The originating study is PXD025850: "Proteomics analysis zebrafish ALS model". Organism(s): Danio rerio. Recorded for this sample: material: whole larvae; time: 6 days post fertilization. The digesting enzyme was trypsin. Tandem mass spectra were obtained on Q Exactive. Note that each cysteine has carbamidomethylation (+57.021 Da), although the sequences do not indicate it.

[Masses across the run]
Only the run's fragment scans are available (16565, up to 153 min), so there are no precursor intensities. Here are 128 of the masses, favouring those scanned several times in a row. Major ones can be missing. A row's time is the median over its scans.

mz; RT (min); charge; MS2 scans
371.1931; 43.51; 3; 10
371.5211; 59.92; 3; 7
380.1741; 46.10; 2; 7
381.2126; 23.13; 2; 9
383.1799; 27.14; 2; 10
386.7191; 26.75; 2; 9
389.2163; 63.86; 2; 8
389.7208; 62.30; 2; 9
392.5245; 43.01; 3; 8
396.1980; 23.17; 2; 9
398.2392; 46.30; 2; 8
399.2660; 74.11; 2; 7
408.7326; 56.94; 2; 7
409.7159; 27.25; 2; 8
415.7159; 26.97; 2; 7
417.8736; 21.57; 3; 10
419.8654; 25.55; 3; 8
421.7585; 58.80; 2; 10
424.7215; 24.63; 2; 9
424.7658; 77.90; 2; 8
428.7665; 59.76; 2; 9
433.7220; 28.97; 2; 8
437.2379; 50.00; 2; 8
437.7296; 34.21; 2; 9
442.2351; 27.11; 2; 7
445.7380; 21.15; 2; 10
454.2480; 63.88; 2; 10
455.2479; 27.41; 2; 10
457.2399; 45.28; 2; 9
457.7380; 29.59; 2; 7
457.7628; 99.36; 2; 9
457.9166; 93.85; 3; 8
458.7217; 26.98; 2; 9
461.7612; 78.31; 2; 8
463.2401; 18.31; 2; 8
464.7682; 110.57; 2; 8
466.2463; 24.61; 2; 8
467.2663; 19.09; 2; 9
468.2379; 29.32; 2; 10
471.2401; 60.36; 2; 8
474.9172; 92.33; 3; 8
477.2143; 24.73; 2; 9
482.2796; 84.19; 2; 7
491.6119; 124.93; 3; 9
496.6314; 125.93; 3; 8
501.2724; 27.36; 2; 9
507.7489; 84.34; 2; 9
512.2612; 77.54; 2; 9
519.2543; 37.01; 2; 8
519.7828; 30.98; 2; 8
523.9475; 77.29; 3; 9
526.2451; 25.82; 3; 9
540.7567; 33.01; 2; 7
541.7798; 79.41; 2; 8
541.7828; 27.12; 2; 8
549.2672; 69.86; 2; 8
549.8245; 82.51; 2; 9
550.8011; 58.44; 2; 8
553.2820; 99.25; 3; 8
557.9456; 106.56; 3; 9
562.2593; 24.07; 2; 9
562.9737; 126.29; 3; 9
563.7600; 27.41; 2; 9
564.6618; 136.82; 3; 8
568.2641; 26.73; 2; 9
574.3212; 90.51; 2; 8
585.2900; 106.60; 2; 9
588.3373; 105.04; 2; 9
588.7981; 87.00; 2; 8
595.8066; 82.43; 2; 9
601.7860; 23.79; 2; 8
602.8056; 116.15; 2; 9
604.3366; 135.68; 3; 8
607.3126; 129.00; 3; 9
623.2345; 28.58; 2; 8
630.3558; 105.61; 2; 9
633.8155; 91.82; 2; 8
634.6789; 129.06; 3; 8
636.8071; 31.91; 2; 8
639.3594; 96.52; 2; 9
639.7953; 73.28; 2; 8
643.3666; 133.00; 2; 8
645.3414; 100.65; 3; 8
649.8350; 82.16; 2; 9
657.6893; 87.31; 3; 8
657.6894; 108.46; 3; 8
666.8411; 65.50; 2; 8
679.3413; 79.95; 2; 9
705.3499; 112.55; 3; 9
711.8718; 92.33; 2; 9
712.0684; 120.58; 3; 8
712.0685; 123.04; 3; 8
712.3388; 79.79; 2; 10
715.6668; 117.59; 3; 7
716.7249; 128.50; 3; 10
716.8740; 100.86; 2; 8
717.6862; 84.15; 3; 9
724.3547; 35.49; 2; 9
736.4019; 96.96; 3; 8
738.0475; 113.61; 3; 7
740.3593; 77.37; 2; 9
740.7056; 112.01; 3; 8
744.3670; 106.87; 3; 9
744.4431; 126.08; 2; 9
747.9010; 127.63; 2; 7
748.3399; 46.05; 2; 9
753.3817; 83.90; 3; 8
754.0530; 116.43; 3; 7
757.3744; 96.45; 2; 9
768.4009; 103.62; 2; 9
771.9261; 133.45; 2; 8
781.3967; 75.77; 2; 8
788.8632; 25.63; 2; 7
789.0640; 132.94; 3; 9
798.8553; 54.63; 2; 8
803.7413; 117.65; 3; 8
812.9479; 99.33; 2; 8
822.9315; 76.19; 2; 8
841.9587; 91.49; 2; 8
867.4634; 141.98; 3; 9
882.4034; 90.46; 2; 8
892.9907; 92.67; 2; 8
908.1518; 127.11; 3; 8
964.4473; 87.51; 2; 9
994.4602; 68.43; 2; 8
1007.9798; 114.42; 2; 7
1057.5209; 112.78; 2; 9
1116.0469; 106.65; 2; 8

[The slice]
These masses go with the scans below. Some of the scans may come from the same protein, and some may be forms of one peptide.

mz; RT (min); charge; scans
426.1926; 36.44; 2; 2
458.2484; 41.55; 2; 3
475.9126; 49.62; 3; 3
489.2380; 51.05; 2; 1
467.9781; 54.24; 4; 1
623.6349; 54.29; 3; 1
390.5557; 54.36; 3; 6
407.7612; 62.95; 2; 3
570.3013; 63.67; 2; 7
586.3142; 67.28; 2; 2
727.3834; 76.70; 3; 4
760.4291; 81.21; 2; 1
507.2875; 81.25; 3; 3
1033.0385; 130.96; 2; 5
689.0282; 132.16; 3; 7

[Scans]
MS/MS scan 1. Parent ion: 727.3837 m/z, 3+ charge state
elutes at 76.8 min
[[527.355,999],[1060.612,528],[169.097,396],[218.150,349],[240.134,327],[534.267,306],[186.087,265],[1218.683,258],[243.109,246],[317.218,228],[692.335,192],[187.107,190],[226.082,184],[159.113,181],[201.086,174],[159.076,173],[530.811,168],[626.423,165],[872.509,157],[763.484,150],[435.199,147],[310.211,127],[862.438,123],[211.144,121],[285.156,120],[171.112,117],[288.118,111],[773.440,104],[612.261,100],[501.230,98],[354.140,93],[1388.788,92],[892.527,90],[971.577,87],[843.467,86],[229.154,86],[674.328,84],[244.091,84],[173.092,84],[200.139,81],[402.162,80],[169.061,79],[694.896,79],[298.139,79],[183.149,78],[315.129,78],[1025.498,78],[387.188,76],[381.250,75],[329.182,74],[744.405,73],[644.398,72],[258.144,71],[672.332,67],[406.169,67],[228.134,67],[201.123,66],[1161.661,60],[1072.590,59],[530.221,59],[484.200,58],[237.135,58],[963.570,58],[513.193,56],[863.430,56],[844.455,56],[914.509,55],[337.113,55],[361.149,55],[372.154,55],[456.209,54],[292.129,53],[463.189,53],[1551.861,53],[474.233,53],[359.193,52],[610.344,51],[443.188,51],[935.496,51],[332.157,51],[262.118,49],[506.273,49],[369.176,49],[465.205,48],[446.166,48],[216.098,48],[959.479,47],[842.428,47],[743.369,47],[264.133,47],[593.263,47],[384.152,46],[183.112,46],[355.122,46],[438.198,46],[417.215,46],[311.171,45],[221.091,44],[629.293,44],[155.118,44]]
Annotated peaks: y2 +AK (218.15) | y3 +V (317.22) | y3²⁺ (159.11) | y5 +PI (527.36) | y6 +V (626.42) | y7 +H (763.48) | y8 +E (892.53) | y9 +A (963.57) | y10 +P (1060.61) | y10²⁺ (530.81) | y11 +T (1161.66) | y12 +G (1218.68) | y14 +GI (1388.79) | y14²⁺ (694.90) | y15 +Y (1551.86) | b2 +VS (187.11) | b3 +A (258.14) | b4 +E (387.19) | b5 +N (501.23) | b6 +Q (629.29) | y2-H2O (200.14) | y2-NH3 (201.12) | b2-H2O (169.10) | b3-H2O (240.13) | b4-H2O (369.18) | b5-NH3 (484.20) | b6-NH3 (612.26) | a4 (359.19) | int(SA) (159.08) | int(GI) (171.11) | int(AE-CO) (173.09) | int(PI-CO) (183.15) | int(AE) (201.09) | int(PI) (211.14) | int(EN-CO) (216.10) | int(YG) (221.09) | int(EN-H2O) (226.08) | int(GIG) (228.13) | int(HV) (237.14) | int(NQ) (243.11) | int(EN) (244.09) | int(QY-CO) (264.13) | int(SAE) (288.12) | int(QY) (292.13) | int(PAE) (298.14) | int(VPI) (310.21) | int(AEN) (315.13) | int(GIGT) (329.18) | int(ENQ-H2O) (354.14) | int(ENQ) (372.15) | int(PIVA) (381.25) | int(SAEN) (402.16) | int(NQY) (406.17) | int(PAEH) (435.20) | int(AENQ) (443.19) | int(NQYG) (463.19) | int(PAEHV) (534.27)
Best hit: VSAENQYGIGTPAEHVPIVAK
Estimated probability: 99%
Could also be: none close
From: Titin isoform X4 (ttn.1, A0AC58GHI6)

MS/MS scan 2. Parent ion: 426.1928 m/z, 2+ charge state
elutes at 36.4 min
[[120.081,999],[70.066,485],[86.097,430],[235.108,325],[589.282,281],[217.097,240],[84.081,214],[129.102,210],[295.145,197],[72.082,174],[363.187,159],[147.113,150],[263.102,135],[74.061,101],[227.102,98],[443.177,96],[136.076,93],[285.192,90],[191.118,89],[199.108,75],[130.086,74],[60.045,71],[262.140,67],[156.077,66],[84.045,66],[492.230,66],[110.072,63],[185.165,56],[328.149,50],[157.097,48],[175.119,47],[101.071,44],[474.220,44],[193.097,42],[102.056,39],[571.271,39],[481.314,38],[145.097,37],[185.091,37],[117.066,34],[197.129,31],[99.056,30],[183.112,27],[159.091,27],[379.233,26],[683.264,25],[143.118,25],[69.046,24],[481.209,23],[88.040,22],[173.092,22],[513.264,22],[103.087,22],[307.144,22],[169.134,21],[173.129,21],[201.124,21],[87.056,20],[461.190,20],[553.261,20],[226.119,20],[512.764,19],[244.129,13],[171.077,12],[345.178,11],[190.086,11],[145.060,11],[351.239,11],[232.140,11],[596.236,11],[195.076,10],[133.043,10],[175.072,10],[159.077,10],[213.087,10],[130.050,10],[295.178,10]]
Annotated peaks: y1 +K (147.11) | y2 +D (262.14) | y3 +T (363.19) | y4 +E (492.23) | y5 +P (589.28) | y5²⁺ (295.15) | b2 +FD (263.10) | y1-H2O (129.10) | y1-NH3 (130.09) | y2-H2O (244.13) | y3-H2O (345.18) | y4-H2O (474.22) | y5-H2O (571.27) | a2 (235.11) | int(DP-CO) (185.09) | int(PE-CO) (199.11) | int(DP) (213.09) | int(PE) (227.10) | int(PET) (328.15) | int(DPET) (443.18) | immonium P (70.07) | immonium T (74.06) | immonium E-H2O (84.05) | immonium K-NH3 (84.08) | immonium D (88.04) | immonium E (102.06) | immonium F (120.08)
Best hit: FDPETDK
Estimated probability: 99%
Could also be: none close
From: Titin isoform X4 (ttn.1, A0AC58GHI6)

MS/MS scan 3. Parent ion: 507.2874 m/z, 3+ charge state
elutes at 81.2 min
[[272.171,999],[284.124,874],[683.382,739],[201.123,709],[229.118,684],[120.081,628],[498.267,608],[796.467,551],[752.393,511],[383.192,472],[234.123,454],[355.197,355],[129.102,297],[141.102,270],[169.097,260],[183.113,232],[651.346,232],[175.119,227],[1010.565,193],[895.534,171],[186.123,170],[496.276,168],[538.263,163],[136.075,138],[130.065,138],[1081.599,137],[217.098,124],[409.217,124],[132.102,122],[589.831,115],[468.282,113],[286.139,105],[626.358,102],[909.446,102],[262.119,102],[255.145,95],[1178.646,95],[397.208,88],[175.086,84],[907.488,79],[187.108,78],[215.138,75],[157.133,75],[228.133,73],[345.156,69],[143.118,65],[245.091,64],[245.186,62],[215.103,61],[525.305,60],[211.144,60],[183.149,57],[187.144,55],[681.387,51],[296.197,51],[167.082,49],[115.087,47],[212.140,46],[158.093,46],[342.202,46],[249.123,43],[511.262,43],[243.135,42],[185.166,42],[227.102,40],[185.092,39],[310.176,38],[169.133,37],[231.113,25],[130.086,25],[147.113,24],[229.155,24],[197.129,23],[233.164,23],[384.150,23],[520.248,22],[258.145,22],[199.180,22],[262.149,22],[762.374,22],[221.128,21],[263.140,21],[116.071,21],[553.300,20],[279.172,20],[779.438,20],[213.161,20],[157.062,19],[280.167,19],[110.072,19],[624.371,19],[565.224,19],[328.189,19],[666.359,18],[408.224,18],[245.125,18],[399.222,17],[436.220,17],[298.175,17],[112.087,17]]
Annotated peaks: y1 +R (175.12) | y2 +P (272.17) | y4 +PE (498.27) | y5 +K (626.36) | y6 +G (683.38) | y7 +L (796.47) | y8 +V (895.53) | y9 +D (1010.57) | y10 +A (1081.60) | y11 +P (1178.65) | y11²⁺ (589.83) | b2 +ID (229.12) | b3 +L (342.20) | y1-NH3 (158.09) | y2-NH3 (255.15) | y6-NH3 (666.36) | y7-NH3 (779.44) | a2 (201.12) | int(PAD) (284.12) | int(ADV) (286.14) | int(DVL) (328.19) | int(KPE) (355.20) | int(PADV) (383.19) | int(DLPA) (397.21) | int(ADVL) (399.22) | int(PADVL) (496.28) | int(PADVLG) (553.30) | immonium R-NH3 (112.09)
Best hit: IDLPADVLGKPEPR
Estimated probability: 99%
Could also be: none close
From: Titin isoform X4 (ttn.1, A0AC58GHI6)

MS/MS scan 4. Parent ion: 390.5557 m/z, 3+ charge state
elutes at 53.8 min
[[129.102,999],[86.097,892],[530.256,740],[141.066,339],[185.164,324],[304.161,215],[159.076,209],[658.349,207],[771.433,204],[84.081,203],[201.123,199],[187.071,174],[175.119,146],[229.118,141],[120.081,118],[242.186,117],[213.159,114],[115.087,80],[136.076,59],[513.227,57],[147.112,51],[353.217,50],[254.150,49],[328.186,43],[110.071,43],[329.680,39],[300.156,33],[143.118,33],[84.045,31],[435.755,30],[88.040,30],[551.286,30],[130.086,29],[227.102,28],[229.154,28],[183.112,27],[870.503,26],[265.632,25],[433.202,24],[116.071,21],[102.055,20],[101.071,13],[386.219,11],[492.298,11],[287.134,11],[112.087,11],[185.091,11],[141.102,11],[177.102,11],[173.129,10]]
Annotated peaks: y1 +R (175.12) | y2 +E (304.16) | y3 +E (433.20) | y4 +P (530.26) | y4²⁺ (265.63) | y5 +K (658.35) | y5²⁺ (329.68) | y6 +L (771.43) | y6²⁺ (386.22) | y7 +V (870.50) | y7²⁺ (435.76) | y8²⁺ +L (492.30) | b2 +AD (187.07) | b3 +L (300.16) | y2-NH3 (287.13) | y4-NH3 (513.23) | a2 (159.08) | int(LV-CO) (185.16) | int(DL-CO) (201.12) | int(LV) (213.16) | int(PE) (227.10) | int(DL) (229.12) | int(LK) (242.19) | int(DLV) (328.19) | immonium E-H2O (84.05) | immonium K-NH3 (84.08) | immonium L/I (86.10) | immonium D (88.04) | immonium E (102.06) | immonium R-NH3 (112.09)
Best hit: ADLVLKPEER
Estimated probability: 99%
Could also be: none close
From: Titin isoform X4 (ttn.1, A0AC58GHI6)

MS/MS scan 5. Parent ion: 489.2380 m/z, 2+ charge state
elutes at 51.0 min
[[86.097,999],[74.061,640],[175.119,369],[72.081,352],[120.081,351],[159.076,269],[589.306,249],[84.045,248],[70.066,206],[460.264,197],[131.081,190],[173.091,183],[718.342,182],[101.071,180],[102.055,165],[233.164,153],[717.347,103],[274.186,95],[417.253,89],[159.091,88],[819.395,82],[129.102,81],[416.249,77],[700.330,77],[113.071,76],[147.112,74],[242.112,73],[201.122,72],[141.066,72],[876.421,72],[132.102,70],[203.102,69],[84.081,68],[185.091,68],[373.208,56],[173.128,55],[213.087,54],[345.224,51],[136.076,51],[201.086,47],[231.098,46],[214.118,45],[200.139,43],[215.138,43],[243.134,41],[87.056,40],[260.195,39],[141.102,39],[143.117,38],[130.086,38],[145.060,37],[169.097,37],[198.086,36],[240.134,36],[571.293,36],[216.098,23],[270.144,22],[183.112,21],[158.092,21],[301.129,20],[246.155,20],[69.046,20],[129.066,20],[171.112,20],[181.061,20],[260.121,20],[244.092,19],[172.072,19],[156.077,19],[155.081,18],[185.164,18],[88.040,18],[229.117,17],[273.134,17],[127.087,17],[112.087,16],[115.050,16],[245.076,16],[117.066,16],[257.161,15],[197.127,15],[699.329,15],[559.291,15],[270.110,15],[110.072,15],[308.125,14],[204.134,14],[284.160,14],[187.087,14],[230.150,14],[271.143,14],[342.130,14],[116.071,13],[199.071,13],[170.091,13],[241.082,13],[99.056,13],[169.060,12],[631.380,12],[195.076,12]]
Annotated peaks: y1 +R (175.12) | y2 +V (274.19) | y3 +W (460.26) | y4 +E (589.31) | y5 +E (718.34) | y6 +T (819.40) | y7 +G (876.42) | b2 +TG (159.08) | b3 +T (260.12) | y1-NH3 (158.09) | y2-NH3 (257.16) | y4-H2O (571.29) | y5-H2O (700.33) | b2-H2O (141.07) | b3-H2O (242.11) | a1 (74.06) | a2 (131.08) | immonium V (72.08) | immonium E-H2O (84.05) | immonium E (102.06) | immonium R-NH3 (112.09) | immonium W (159.09)
Best hit: TGTEEWVR
Estimated probability: 99%
Could also be: none close
From: Titin isoform X4 (ttn.1, A0AC58GHI6)

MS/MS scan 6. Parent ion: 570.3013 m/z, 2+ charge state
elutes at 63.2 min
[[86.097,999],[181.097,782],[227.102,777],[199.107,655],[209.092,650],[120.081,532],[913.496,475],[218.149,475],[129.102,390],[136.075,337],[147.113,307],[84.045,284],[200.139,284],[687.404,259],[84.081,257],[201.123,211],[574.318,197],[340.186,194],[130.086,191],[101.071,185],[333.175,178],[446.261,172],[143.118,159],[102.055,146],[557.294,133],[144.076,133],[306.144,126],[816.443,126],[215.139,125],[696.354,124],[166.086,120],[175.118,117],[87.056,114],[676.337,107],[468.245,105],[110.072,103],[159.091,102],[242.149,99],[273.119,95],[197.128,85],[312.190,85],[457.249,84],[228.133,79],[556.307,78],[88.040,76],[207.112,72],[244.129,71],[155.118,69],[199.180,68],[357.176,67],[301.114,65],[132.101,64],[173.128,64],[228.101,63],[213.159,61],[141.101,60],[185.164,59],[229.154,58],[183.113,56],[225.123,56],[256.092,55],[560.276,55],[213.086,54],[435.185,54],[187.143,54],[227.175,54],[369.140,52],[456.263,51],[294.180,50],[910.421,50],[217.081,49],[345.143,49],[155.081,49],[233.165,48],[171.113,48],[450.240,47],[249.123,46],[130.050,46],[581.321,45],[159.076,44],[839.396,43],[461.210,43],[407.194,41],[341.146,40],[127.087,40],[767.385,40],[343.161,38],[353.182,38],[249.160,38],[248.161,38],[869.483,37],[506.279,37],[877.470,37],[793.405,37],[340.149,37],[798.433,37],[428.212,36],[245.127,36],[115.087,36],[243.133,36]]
Annotated peaks: y1 +K (147.11) | y2 +A (218.15) | y3 +D (333.18) | y4 +L (446.26) | y5 +Q (574.32) | y6 +I (687.40) | y7 +E (816.44) | y8 +P (913.50) | y8²⁺ (457.25) | b2 +EP (227.10) | y1-H2O (129.10) | y1-NH3 (130.09) | y2-H2O (200.14) | y2-NH3 (201.12) | y5-H2O (556.31) | y5-NH3 (557.29) | y7-H2O (798.43) | b2-H2O (209.09) | b3-H2O (306.14) | b4-H2O (435.19) | a1 (102.06) | a2 (199.11) | int(EI-CO) (215.14) | int(EI-H2O) (225.12) | int(IQ) (242.15) | int(EI) (243.13) | int(PEI) (340.19) | int(QLD) (357.18) | int(QLDA) (428.21) | int(PEIQ) (468.25) | int(PEIQLD) (696.35) | immonium E-H2O (84.05) | immonium K-NH3 (84.08) | immonium L/I (86.10) | immonium D (88.04) | immonium Q (101.07)
Best hit: EPPEIQLDAK
Estimated probability: 99%
Could also be: none close
From: Titin isoform X4 (ttn.1, A0AC58GHI6)

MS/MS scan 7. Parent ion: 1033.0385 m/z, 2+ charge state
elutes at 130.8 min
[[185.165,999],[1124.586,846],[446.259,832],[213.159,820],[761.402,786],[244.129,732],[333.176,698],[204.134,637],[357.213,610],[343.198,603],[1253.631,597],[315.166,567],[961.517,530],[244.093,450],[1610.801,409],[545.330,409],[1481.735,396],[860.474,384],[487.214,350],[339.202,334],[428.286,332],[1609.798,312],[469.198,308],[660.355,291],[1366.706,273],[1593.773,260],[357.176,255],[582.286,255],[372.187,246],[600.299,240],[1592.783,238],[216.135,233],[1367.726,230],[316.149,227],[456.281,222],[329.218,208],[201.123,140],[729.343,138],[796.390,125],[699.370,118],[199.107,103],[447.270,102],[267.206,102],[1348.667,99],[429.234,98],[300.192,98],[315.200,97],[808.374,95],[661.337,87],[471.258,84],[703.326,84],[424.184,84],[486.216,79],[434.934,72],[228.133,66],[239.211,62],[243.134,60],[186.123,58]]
Annotated peaks: y2 +GK (204.13) | y3 +E (333.18) | y4 +I (446.26) | y5 +V (545.33) | y6 +D (660.36) | y7 +T (761.40) | y8 +V (860.47) | y9 +T (961.52) | y10 +Y (1124.59) | y11 +E (1253.63) | y12 +L (1366.71) | y13 +D (1481.74) | y14 +Q (1609.80) | b2 +VI (213.16) | b3 +S (300.19) | b4 +G (357.21) | b5 +V (456.28) | b7 +QD (699.37) | y2-H2O (186.12) | y3-H2O (315.17) | y3-NH3 (316.15) | y4-NH3 (429.23) | y14-H2O²⁺ (796.39) | b4-H2O (339.20) | a2 (185.17) | a4 (329.22) | a5 (428.29) | int(IS) (201.12) | int(VQ) (228.13) | int(LE) (243.13) | int(QD) (244.09) | int(SGV) (244.13) | int(QDL) (357.18) | int(SGVQ) (372.19) | int(QDLE) (486.22) | y14 iso1 (1610.80)
Best hit: VISGVQDLEYTVTDVIEGK
Estimated probability: 99%
Could also be: none close
From: Titin isoform X4 (ttn.1, A0AC58GHI6)

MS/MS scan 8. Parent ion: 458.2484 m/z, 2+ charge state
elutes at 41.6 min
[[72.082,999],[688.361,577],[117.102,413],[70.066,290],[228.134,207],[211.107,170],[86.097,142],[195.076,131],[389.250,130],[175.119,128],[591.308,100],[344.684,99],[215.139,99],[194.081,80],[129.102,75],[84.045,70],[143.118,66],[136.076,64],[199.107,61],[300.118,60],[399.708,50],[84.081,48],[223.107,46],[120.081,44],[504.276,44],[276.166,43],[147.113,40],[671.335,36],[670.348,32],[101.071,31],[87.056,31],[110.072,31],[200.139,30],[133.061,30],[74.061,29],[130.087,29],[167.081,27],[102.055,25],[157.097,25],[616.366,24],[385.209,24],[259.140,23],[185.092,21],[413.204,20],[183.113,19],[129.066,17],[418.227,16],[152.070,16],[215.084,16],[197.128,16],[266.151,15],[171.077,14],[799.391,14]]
Annotated peaks: y1 +R (175.12) | y2 +T (276.17) | y3 +I (389.25) | y4 +D (504.28) | y5 +S (591.31) | y6 +P (688.36) | y6²⁺ (344.68) | b2 +VQ (228.13) | y2-NH3 (259.14) | y6-H2O (670.35) | y6-NH3 (671.34) | y7-NH3 (799.39) | y7-H2O²⁺ (399.71) | b2-NH3 (211.11) | a2 (200.14) | int(PS-CO) (157.10) | int(PS-H2O) (167.08) | int(PS) (185.09) | int(IT-H2O) (197.13) | int(IT) (215.14) | int(PSD) (300.12) | int(PSDI) (413.20) | immonium P (70.07) | immonium V (72.08) | immonium T (74.06) | immonium Q-NH3 (84.05) | immonium L/I (86.10) | immonium Q (101.07)
Best hit: VQPSDITR
Estimated probability: 99%
Could also be: none close
From: Titin isoform X4 (ttn.1, A0AC58GHI6)

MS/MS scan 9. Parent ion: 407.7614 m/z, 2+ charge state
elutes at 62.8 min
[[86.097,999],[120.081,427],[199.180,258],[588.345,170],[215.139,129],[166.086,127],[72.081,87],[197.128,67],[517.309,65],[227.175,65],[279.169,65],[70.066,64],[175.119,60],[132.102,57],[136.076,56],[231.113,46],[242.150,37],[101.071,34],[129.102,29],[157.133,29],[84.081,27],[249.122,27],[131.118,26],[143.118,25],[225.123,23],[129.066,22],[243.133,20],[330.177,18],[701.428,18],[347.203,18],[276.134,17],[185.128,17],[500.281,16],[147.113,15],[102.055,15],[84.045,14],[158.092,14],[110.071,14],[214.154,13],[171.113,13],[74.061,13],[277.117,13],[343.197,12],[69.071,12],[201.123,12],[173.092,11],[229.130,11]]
Annotated peaks: y1 +R (175.12) | y3 +TA (347.20) | y5 +GL (517.31) | y6 +A (588.35) | y7 +L (701.43) | b2 +LL (227.18) | y1-NH3 (158.09) | y2-NH3 (229.13) | y3-NH3 (330.18) | y5-NH3 (500.28) | a2 (199.18) | int(AG-CO) (101.07) | int(AG) (129.07) | int(GL-CO) (143.12) | int(LA-CO) (157.13) | int(GL) (171.11) | int(TA) (173.09) | int(LA) (185.13) | int(LT-H2O) (197.13) | int(LT) (215.14) | int(LAG) (242.15) | int(AGLT) (343.20) | immonium T (74.06) | immonium L/I (86.10)
Best hit: LLAGLTAR
Estimated probability: 99%
Could also be: none close
From: Titin isoform X4 (ttn.1, A0AC58GHI6)

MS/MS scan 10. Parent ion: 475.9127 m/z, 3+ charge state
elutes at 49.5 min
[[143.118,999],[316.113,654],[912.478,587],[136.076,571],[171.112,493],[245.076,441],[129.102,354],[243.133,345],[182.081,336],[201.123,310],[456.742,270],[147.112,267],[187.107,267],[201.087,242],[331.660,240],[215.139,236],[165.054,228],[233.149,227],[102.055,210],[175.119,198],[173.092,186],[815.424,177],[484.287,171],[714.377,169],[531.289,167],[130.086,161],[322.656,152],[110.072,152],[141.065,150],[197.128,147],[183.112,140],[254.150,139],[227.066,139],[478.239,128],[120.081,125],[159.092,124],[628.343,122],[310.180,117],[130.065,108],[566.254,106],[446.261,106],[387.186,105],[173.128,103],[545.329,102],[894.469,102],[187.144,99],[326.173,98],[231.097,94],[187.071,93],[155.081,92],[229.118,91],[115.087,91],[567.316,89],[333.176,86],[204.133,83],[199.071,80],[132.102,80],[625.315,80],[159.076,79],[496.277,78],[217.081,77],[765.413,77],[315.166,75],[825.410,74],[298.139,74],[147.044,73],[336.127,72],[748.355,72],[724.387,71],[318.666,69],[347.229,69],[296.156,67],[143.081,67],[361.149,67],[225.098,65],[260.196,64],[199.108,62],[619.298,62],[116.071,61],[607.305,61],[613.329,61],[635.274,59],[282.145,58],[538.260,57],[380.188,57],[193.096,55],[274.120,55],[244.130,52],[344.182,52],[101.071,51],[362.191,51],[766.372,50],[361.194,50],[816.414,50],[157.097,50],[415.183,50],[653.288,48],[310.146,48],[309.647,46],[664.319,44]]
Annotated peaks: y1 +K (147.11) | y2 +L (260.20) | y3 +S (347.23) | y4 +H (484.29) | y5 +E (613.33) | y6 +T (714.38) | y7 +T (815.42) | y8 +P (912.48) | y8²⁺ (456.74) | b2 +VA (171.11) | b4 +ED (415.18) | y1-H2O (129.10) | y1-NH3 (130.09) | y8-H2O (894.47) | b3-H2O (282.15) | a2 (143.12) | a4 (387.19) | int(AED) (316.11) | int(PTTEH) (566.25) | int(PTTEHS) (653.29) | immonium E (102.06) | immonium H (110.07)
Best hit: VAEDVPTTEHSLK
Estimated probability: 99%
Could also be: none close
From: Titin isoform X4 (ttn.1, A0AC58GHI6)

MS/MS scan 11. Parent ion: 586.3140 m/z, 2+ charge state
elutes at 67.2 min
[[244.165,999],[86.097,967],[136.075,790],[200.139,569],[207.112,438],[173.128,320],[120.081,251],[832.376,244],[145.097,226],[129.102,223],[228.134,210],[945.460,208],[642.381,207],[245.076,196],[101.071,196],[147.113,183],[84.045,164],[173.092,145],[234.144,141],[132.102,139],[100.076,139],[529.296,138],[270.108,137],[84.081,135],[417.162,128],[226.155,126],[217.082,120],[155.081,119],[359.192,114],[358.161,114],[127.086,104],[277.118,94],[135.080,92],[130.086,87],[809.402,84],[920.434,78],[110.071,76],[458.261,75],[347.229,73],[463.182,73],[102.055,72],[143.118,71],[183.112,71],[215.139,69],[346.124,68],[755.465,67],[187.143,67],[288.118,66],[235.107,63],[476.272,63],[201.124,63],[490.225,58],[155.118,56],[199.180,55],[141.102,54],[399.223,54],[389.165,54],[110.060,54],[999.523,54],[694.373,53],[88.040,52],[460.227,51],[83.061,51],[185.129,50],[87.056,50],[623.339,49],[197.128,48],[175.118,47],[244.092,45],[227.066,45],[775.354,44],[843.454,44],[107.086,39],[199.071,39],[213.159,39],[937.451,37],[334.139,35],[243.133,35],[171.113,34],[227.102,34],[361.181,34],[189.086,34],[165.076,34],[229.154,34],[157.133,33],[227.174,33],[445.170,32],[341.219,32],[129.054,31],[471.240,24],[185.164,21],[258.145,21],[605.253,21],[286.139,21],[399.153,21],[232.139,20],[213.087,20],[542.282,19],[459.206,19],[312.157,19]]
Annotated peaks: y1 +K (147.11) | y2 +P (244.17) | y3 +D (359.19) | y4 +V (458.26) | y5 +A (529.30) | y6 +L (642.38) | y7 +I (755.47) | b2 +AT (173.09) | b3 +D (288.12) | b4 +E (417.16) | y1-H2O (129.10) | y1-NH3 (130.09) | y2-H2O (226.16) | y10-NH3²⁺ (542.28) | b2-H2O (155.08) | b3-H2O (270.11) | b4-H2O (399.15) | a2 (145.10) | a4 (389.17) | int(AVD) (286.14) | int(VDP) (312.16) | int(TDE) (346.12) | int(DEI) (358.16) | int(LAVD) (399.22) | int(TDEI) (459.21) | immonium E-H2O (84.05) | immonium K-NH3 (84.08) | immonium L/I (86.10) | immonium D (88.04) | immonium E (102.06)
Best hit: ATDEILAVDPK
Estimated probability: 99%
Could also be: none close
From: Titin isoform X4 (ttn.1, A0AC58GHI6)
Likely co-fragmented peptide: AYQDAFEISK, 2+, precursor 586.28. Ions: y2 (234.14) | b2 (235.11) | y3 (347.23) | y4 (476.27) | y5 (623.34) | y6 (694.37) | y7 (809.40)

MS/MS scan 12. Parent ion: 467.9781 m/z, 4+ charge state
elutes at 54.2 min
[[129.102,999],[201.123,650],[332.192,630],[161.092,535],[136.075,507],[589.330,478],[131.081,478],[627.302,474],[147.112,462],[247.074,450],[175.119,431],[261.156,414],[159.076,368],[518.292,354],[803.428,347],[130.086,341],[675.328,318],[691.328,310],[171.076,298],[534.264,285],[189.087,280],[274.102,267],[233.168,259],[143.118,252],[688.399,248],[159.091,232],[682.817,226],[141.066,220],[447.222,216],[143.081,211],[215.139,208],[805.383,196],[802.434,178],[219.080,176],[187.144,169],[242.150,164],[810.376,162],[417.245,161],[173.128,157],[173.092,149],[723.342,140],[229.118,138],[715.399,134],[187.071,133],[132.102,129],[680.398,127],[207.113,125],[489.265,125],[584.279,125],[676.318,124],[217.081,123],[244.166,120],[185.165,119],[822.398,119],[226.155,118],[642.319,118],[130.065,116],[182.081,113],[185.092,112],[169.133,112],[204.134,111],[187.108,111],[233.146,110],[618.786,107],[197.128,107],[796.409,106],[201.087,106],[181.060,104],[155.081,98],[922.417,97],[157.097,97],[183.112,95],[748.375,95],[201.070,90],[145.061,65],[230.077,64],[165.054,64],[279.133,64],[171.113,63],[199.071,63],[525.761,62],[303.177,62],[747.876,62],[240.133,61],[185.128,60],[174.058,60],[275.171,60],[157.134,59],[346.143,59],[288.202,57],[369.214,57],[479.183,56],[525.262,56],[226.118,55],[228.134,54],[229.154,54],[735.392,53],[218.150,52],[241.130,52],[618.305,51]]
Annotated peaks: y1 +K (147.11) | y2 +A (218.15) | y3 +G (275.17) | y4 +G (332.19) | y5 +D (447.22) | y6 +H (584.28) | y8 +PE (810.38) | y10²⁺ +TR (534.26) | y11²⁺ +W (627.30) | y12²⁺ +Q (691.33) | y13²⁺ +L (747.88) | y14²⁺ +D (805.38) | b2 +TS (189.09) | y1-H2O (129.10) | y1-NH3 (130.09) | y2-NH3 (201.12) | y10-H2O²⁺ (525.26) | y11-H2O²⁺ (618.31) | y11-NH3²⁺ (618.79) | y12-NH3²⁺ (682.82) | b2-H2O (171.08) | a2 (161.09) | int(DGG) (230.08) | int(SAD) (274.10) | immonium W (159.09) | y10-H2O²⁺ iso1 (525.76) | y13²⁺ iso1 (748.38)
Best hit: TSADLQWTRPEHDGGAK
Estimated probability: 99%
Could also be: none close
From: Titin isoform X4 (ttn.1, A0AC58GHI6)

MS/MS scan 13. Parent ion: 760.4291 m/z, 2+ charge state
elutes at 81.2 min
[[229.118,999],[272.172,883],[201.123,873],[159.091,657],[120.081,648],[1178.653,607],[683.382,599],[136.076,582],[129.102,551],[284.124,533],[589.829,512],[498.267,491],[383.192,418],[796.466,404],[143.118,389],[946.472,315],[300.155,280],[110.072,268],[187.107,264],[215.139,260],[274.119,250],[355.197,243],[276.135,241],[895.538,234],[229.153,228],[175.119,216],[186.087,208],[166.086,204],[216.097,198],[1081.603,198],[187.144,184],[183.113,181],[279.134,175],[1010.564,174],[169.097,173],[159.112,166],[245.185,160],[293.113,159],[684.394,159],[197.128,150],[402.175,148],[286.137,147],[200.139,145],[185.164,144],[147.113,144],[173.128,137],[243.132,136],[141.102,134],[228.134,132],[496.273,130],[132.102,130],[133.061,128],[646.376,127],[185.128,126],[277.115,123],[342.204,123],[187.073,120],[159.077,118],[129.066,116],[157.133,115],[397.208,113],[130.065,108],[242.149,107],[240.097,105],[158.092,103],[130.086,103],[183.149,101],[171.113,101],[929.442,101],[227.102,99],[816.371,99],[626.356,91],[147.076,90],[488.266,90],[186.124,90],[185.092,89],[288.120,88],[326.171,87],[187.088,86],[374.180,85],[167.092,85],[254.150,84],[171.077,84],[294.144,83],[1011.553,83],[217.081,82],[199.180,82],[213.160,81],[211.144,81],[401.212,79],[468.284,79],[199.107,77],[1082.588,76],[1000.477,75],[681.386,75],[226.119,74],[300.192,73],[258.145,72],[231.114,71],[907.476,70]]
Same neutral mass as scan 3, at another charge and at about the same time. Shared peaks include scan 3's y5, y6, y7, y8, y9, y10, y11 and y11²⁺.
Annotated peaks: y1 +R (175.12) | y2 +P (272.17) | y3 +E (401.21) | y4 +P (498.27) | y5 +K (626.36) | y6 +G (683.38) | y7 +L (796.47) | y8 +V (895.54) | y9 +D (1010.56) | y10 +A (1081.60) | y11 +P (1178.65) | y11²⁺ (589.83) | y12²⁺ +L (646.38) | b2 +ID (229.12) | b3 +L (342.20) | y1-NH3 (158.09) | a2 (201.12) | int(PAD) (284.12) | int(ADV) (286.14) | int(DLP) (326.17) | int(KPE) (355.20) | int(PADV) (383.19) | int(DLPA) (397.21)
Best hit: IDLPADVLGKPEPR
Estimated probability: 99%
Could also be: none close
From: Titin isoform X4 (ttn.1, A0AC58GHI6)

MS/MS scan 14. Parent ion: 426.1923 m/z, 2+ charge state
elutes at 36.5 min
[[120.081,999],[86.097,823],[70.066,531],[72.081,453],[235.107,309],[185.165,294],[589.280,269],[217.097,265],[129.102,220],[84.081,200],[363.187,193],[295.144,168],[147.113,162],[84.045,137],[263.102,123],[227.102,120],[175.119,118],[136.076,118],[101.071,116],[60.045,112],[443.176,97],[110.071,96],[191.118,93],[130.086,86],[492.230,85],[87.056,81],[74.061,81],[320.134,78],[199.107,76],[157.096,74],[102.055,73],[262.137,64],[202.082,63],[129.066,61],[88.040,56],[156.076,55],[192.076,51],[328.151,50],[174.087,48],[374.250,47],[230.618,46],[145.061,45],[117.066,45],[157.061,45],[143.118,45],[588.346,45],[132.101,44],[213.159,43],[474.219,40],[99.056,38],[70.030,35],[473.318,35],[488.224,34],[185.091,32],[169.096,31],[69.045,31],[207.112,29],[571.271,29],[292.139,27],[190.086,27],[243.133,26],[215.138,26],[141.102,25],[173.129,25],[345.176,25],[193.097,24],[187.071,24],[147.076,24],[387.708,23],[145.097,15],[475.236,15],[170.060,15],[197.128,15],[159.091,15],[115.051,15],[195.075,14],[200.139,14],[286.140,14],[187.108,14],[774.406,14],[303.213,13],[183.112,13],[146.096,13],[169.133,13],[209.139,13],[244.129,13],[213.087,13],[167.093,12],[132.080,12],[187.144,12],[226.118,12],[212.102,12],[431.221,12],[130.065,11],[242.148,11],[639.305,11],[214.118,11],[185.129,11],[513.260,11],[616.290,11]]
Same precursor as scan 2 and at about the same time. Shared peaks include that scan's b2, y1, y2, y3, y4, y5 and y5²⁺.
Annotated peaks: y1 +K (147.11) | y2 +D (262.14) | y3 +T (363.19) | y4 +E (492.23) | y5 +P (589.28) | y5²⁺ (295.14) | b2 +FD (263.10) | y1-H2O (129.10) | y1-NH3 (130.09) | y2-H2O (244.13) | y3-H2O (345.18) | y4-H2O (474.22) | y5-H2O (571.27) | y5-H2O²⁺ (286.14) | a2 (235.11) | int(PET) (328.15) | int(DPET) (443.18) | immonium P (70.07) | immonium T (74.06) | immonium E-H2O (84.05) | immonium K-NH3 (84.08) | immonium D (88.04) | immonium E (102.06) | immonium F (120.08)
Best hit: FDPETDK
Estimated probability: 98%
Could also be: none close
From: Titin isoform X4 (ttn.1, A0AC58GHI6)

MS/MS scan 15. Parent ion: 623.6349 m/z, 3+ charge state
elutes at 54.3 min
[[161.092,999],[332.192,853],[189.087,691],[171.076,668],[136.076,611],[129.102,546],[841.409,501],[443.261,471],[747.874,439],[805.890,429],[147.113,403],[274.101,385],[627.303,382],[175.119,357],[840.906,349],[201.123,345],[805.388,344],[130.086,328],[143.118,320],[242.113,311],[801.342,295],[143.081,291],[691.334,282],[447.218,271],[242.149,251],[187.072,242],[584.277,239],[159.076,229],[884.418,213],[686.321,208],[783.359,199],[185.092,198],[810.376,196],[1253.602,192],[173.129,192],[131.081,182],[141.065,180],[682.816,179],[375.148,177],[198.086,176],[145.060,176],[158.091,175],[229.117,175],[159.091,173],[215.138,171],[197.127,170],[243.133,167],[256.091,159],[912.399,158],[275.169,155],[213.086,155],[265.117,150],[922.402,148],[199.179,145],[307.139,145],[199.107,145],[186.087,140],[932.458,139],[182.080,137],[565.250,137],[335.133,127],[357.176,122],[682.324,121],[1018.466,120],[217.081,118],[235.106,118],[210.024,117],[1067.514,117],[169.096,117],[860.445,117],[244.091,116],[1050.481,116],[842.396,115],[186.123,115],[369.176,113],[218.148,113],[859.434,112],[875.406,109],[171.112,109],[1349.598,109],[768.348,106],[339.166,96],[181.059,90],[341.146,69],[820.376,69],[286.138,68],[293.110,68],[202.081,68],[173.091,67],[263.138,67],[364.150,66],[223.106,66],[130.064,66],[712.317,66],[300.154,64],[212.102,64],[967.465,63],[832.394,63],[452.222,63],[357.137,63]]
Same neutral mass as scan 12, at another charge and at about the same time. Shared peaks include scan 12's y4, y5, y6, y8, y11²⁺, y12²⁺, y13²⁺ and y14²⁺.
Annotated peaks: y1 +K (147.11) | y2 +A (218.15) | y3 +G (275.17) | y4 +G (332.19) | y5 +D (447.22) | y6 +H (584.28) | y8 +PE (810.38) | y10 +TR (1067.51) | y11 +W (1253.60) | y11²⁺ (627.30) | y12²⁺ +Q (691.33) | y13²⁺ +L (747.87) | y14²⁺ +D (805.39) | y15²⁺ +A (840.91) | y16²⁺ +S (884.42) | b2 +TS (189.09) | b4 +AD (375.15) | y1-H2O (129.10) | y1-NH3 (130.09) | y2-NH3 (201.12) | y10-NH3 (1050.48) | y12-H2O²⁺ (682.32) | y12-NH3²⁺ (682.82) | y15-NH3²⁺ (832.39) | y16-H2O²⁺ (875.41) | b2-H2O (171.08) | b3-H2O (242.11) | b4-H2O (357.14) | a2 (161.09) | int(SA-CO) (131.08) | int(SA-H2O) (141.07) | int(SA) (159.08) | int(GGA) (186.09) | int(AD) (187.07) | int(DL) (229.12) | int(LQ) (242.15) | int(SAD-H2O) (256.09) | int(SAD) (274.10) | int(ADL) (300.15) | int(DLQ) (357.18) | immonium W (159.09) | y14²⁺ iso1 (805.89) | y15²⁺ iso1 (841.41)
Best hit: TSADLQWTRPEHDGGAK
Estimated probability: 99%
Could also be: none close
From: Titin isoform X4 (ttn.1, A0AC58GHI6)

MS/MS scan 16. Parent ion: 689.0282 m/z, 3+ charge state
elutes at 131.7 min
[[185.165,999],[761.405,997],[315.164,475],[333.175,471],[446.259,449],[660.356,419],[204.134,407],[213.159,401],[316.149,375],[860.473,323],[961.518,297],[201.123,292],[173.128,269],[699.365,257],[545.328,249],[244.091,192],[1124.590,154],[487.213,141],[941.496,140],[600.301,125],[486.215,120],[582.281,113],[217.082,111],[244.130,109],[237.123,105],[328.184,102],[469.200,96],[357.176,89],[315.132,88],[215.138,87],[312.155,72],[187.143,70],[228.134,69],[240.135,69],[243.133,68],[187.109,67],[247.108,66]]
Same neutral mass as scan 7, at another charge. Recurring here: that scan's y3, y4, y5, y6, y7, y8, y9 and y10.
Annotated peaks: y2 +GK (204.13) | y3 +E (333.18) | y4 +I (446.26) | y5 +V (545.33) | y6 +D (660.36) | y7 +T (761.41) | y8 +V (860.47) | y9 +T (961.52) | y10 +Y (1124.59) | b2 +VI (213.16) | b7 (699.37) | b9 +LE (941.50) | y2-NH3 (187.11) | y3-H2O (315.16) | y3-NH3 (316.15) | a2 (185.17) | int(IS-CO) (173.13) | int(IS) (201.12) | int(LE-CO) (215.14) | int(TD) (217.08) | int(VQ) (228.13) | int(LE) (243.13) | int(QD) (244.09) | int(SGV) (244.13) | int(DVI) (328.18) | int(QDL) (357.18)
Best hit: VISGVQDLEYTVTDVIEGK
Estimated probability: 99%
Could also be: none close
From: Titin isoform X4 (ttn.1, A0AC58GHI6)

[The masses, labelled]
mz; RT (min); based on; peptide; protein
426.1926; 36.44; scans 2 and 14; FDPETDK; ttn.1
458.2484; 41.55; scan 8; VQPSDITR; ttn.1
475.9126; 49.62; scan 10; VAEDVPTTEHSLK; ttn.1
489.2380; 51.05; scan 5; TGTEEWVR; ttn.1
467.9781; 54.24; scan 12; TSADLQWTRPEHDGGAK; ttn.1
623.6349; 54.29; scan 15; TSADLQWTRPEHDGGAK; ttn.1
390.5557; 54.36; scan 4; ADLVLKPEER; ttn.1
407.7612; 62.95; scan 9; LLAGLTAR; ttn.1
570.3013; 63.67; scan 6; EPPEIQLDAK; ttn.1
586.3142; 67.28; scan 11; ATDEILAVDPK; ttn.1
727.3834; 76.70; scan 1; VSAENQYGIGTPAEHVPIVAK; ttn.1
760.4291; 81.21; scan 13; IDLPADVLGKPEPR; ttn.1
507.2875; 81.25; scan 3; IDLPADVLGKPEPR; ttn.1
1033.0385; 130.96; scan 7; VISGVQDLEYTVTDVIEGK; ttn.1
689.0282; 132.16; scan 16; VISGVQDLEYTVTDVIEGK; ttn.1

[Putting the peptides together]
- Scans 1, 2, 3, 4, 5, 6, 7, 8, 9, 10, 11, 12, 13, 14, 15 and 16: 12 peptides of Titin isoform X4 (ttn.1, A0AC58GHI6). These scans cover residues 7777-7795, 7915-7943, 7948-7961, 7967-7976, 8097-8117, 8129-8136, 8162-8168, 8238-8254 and 8265-8285 of its 27519 residues.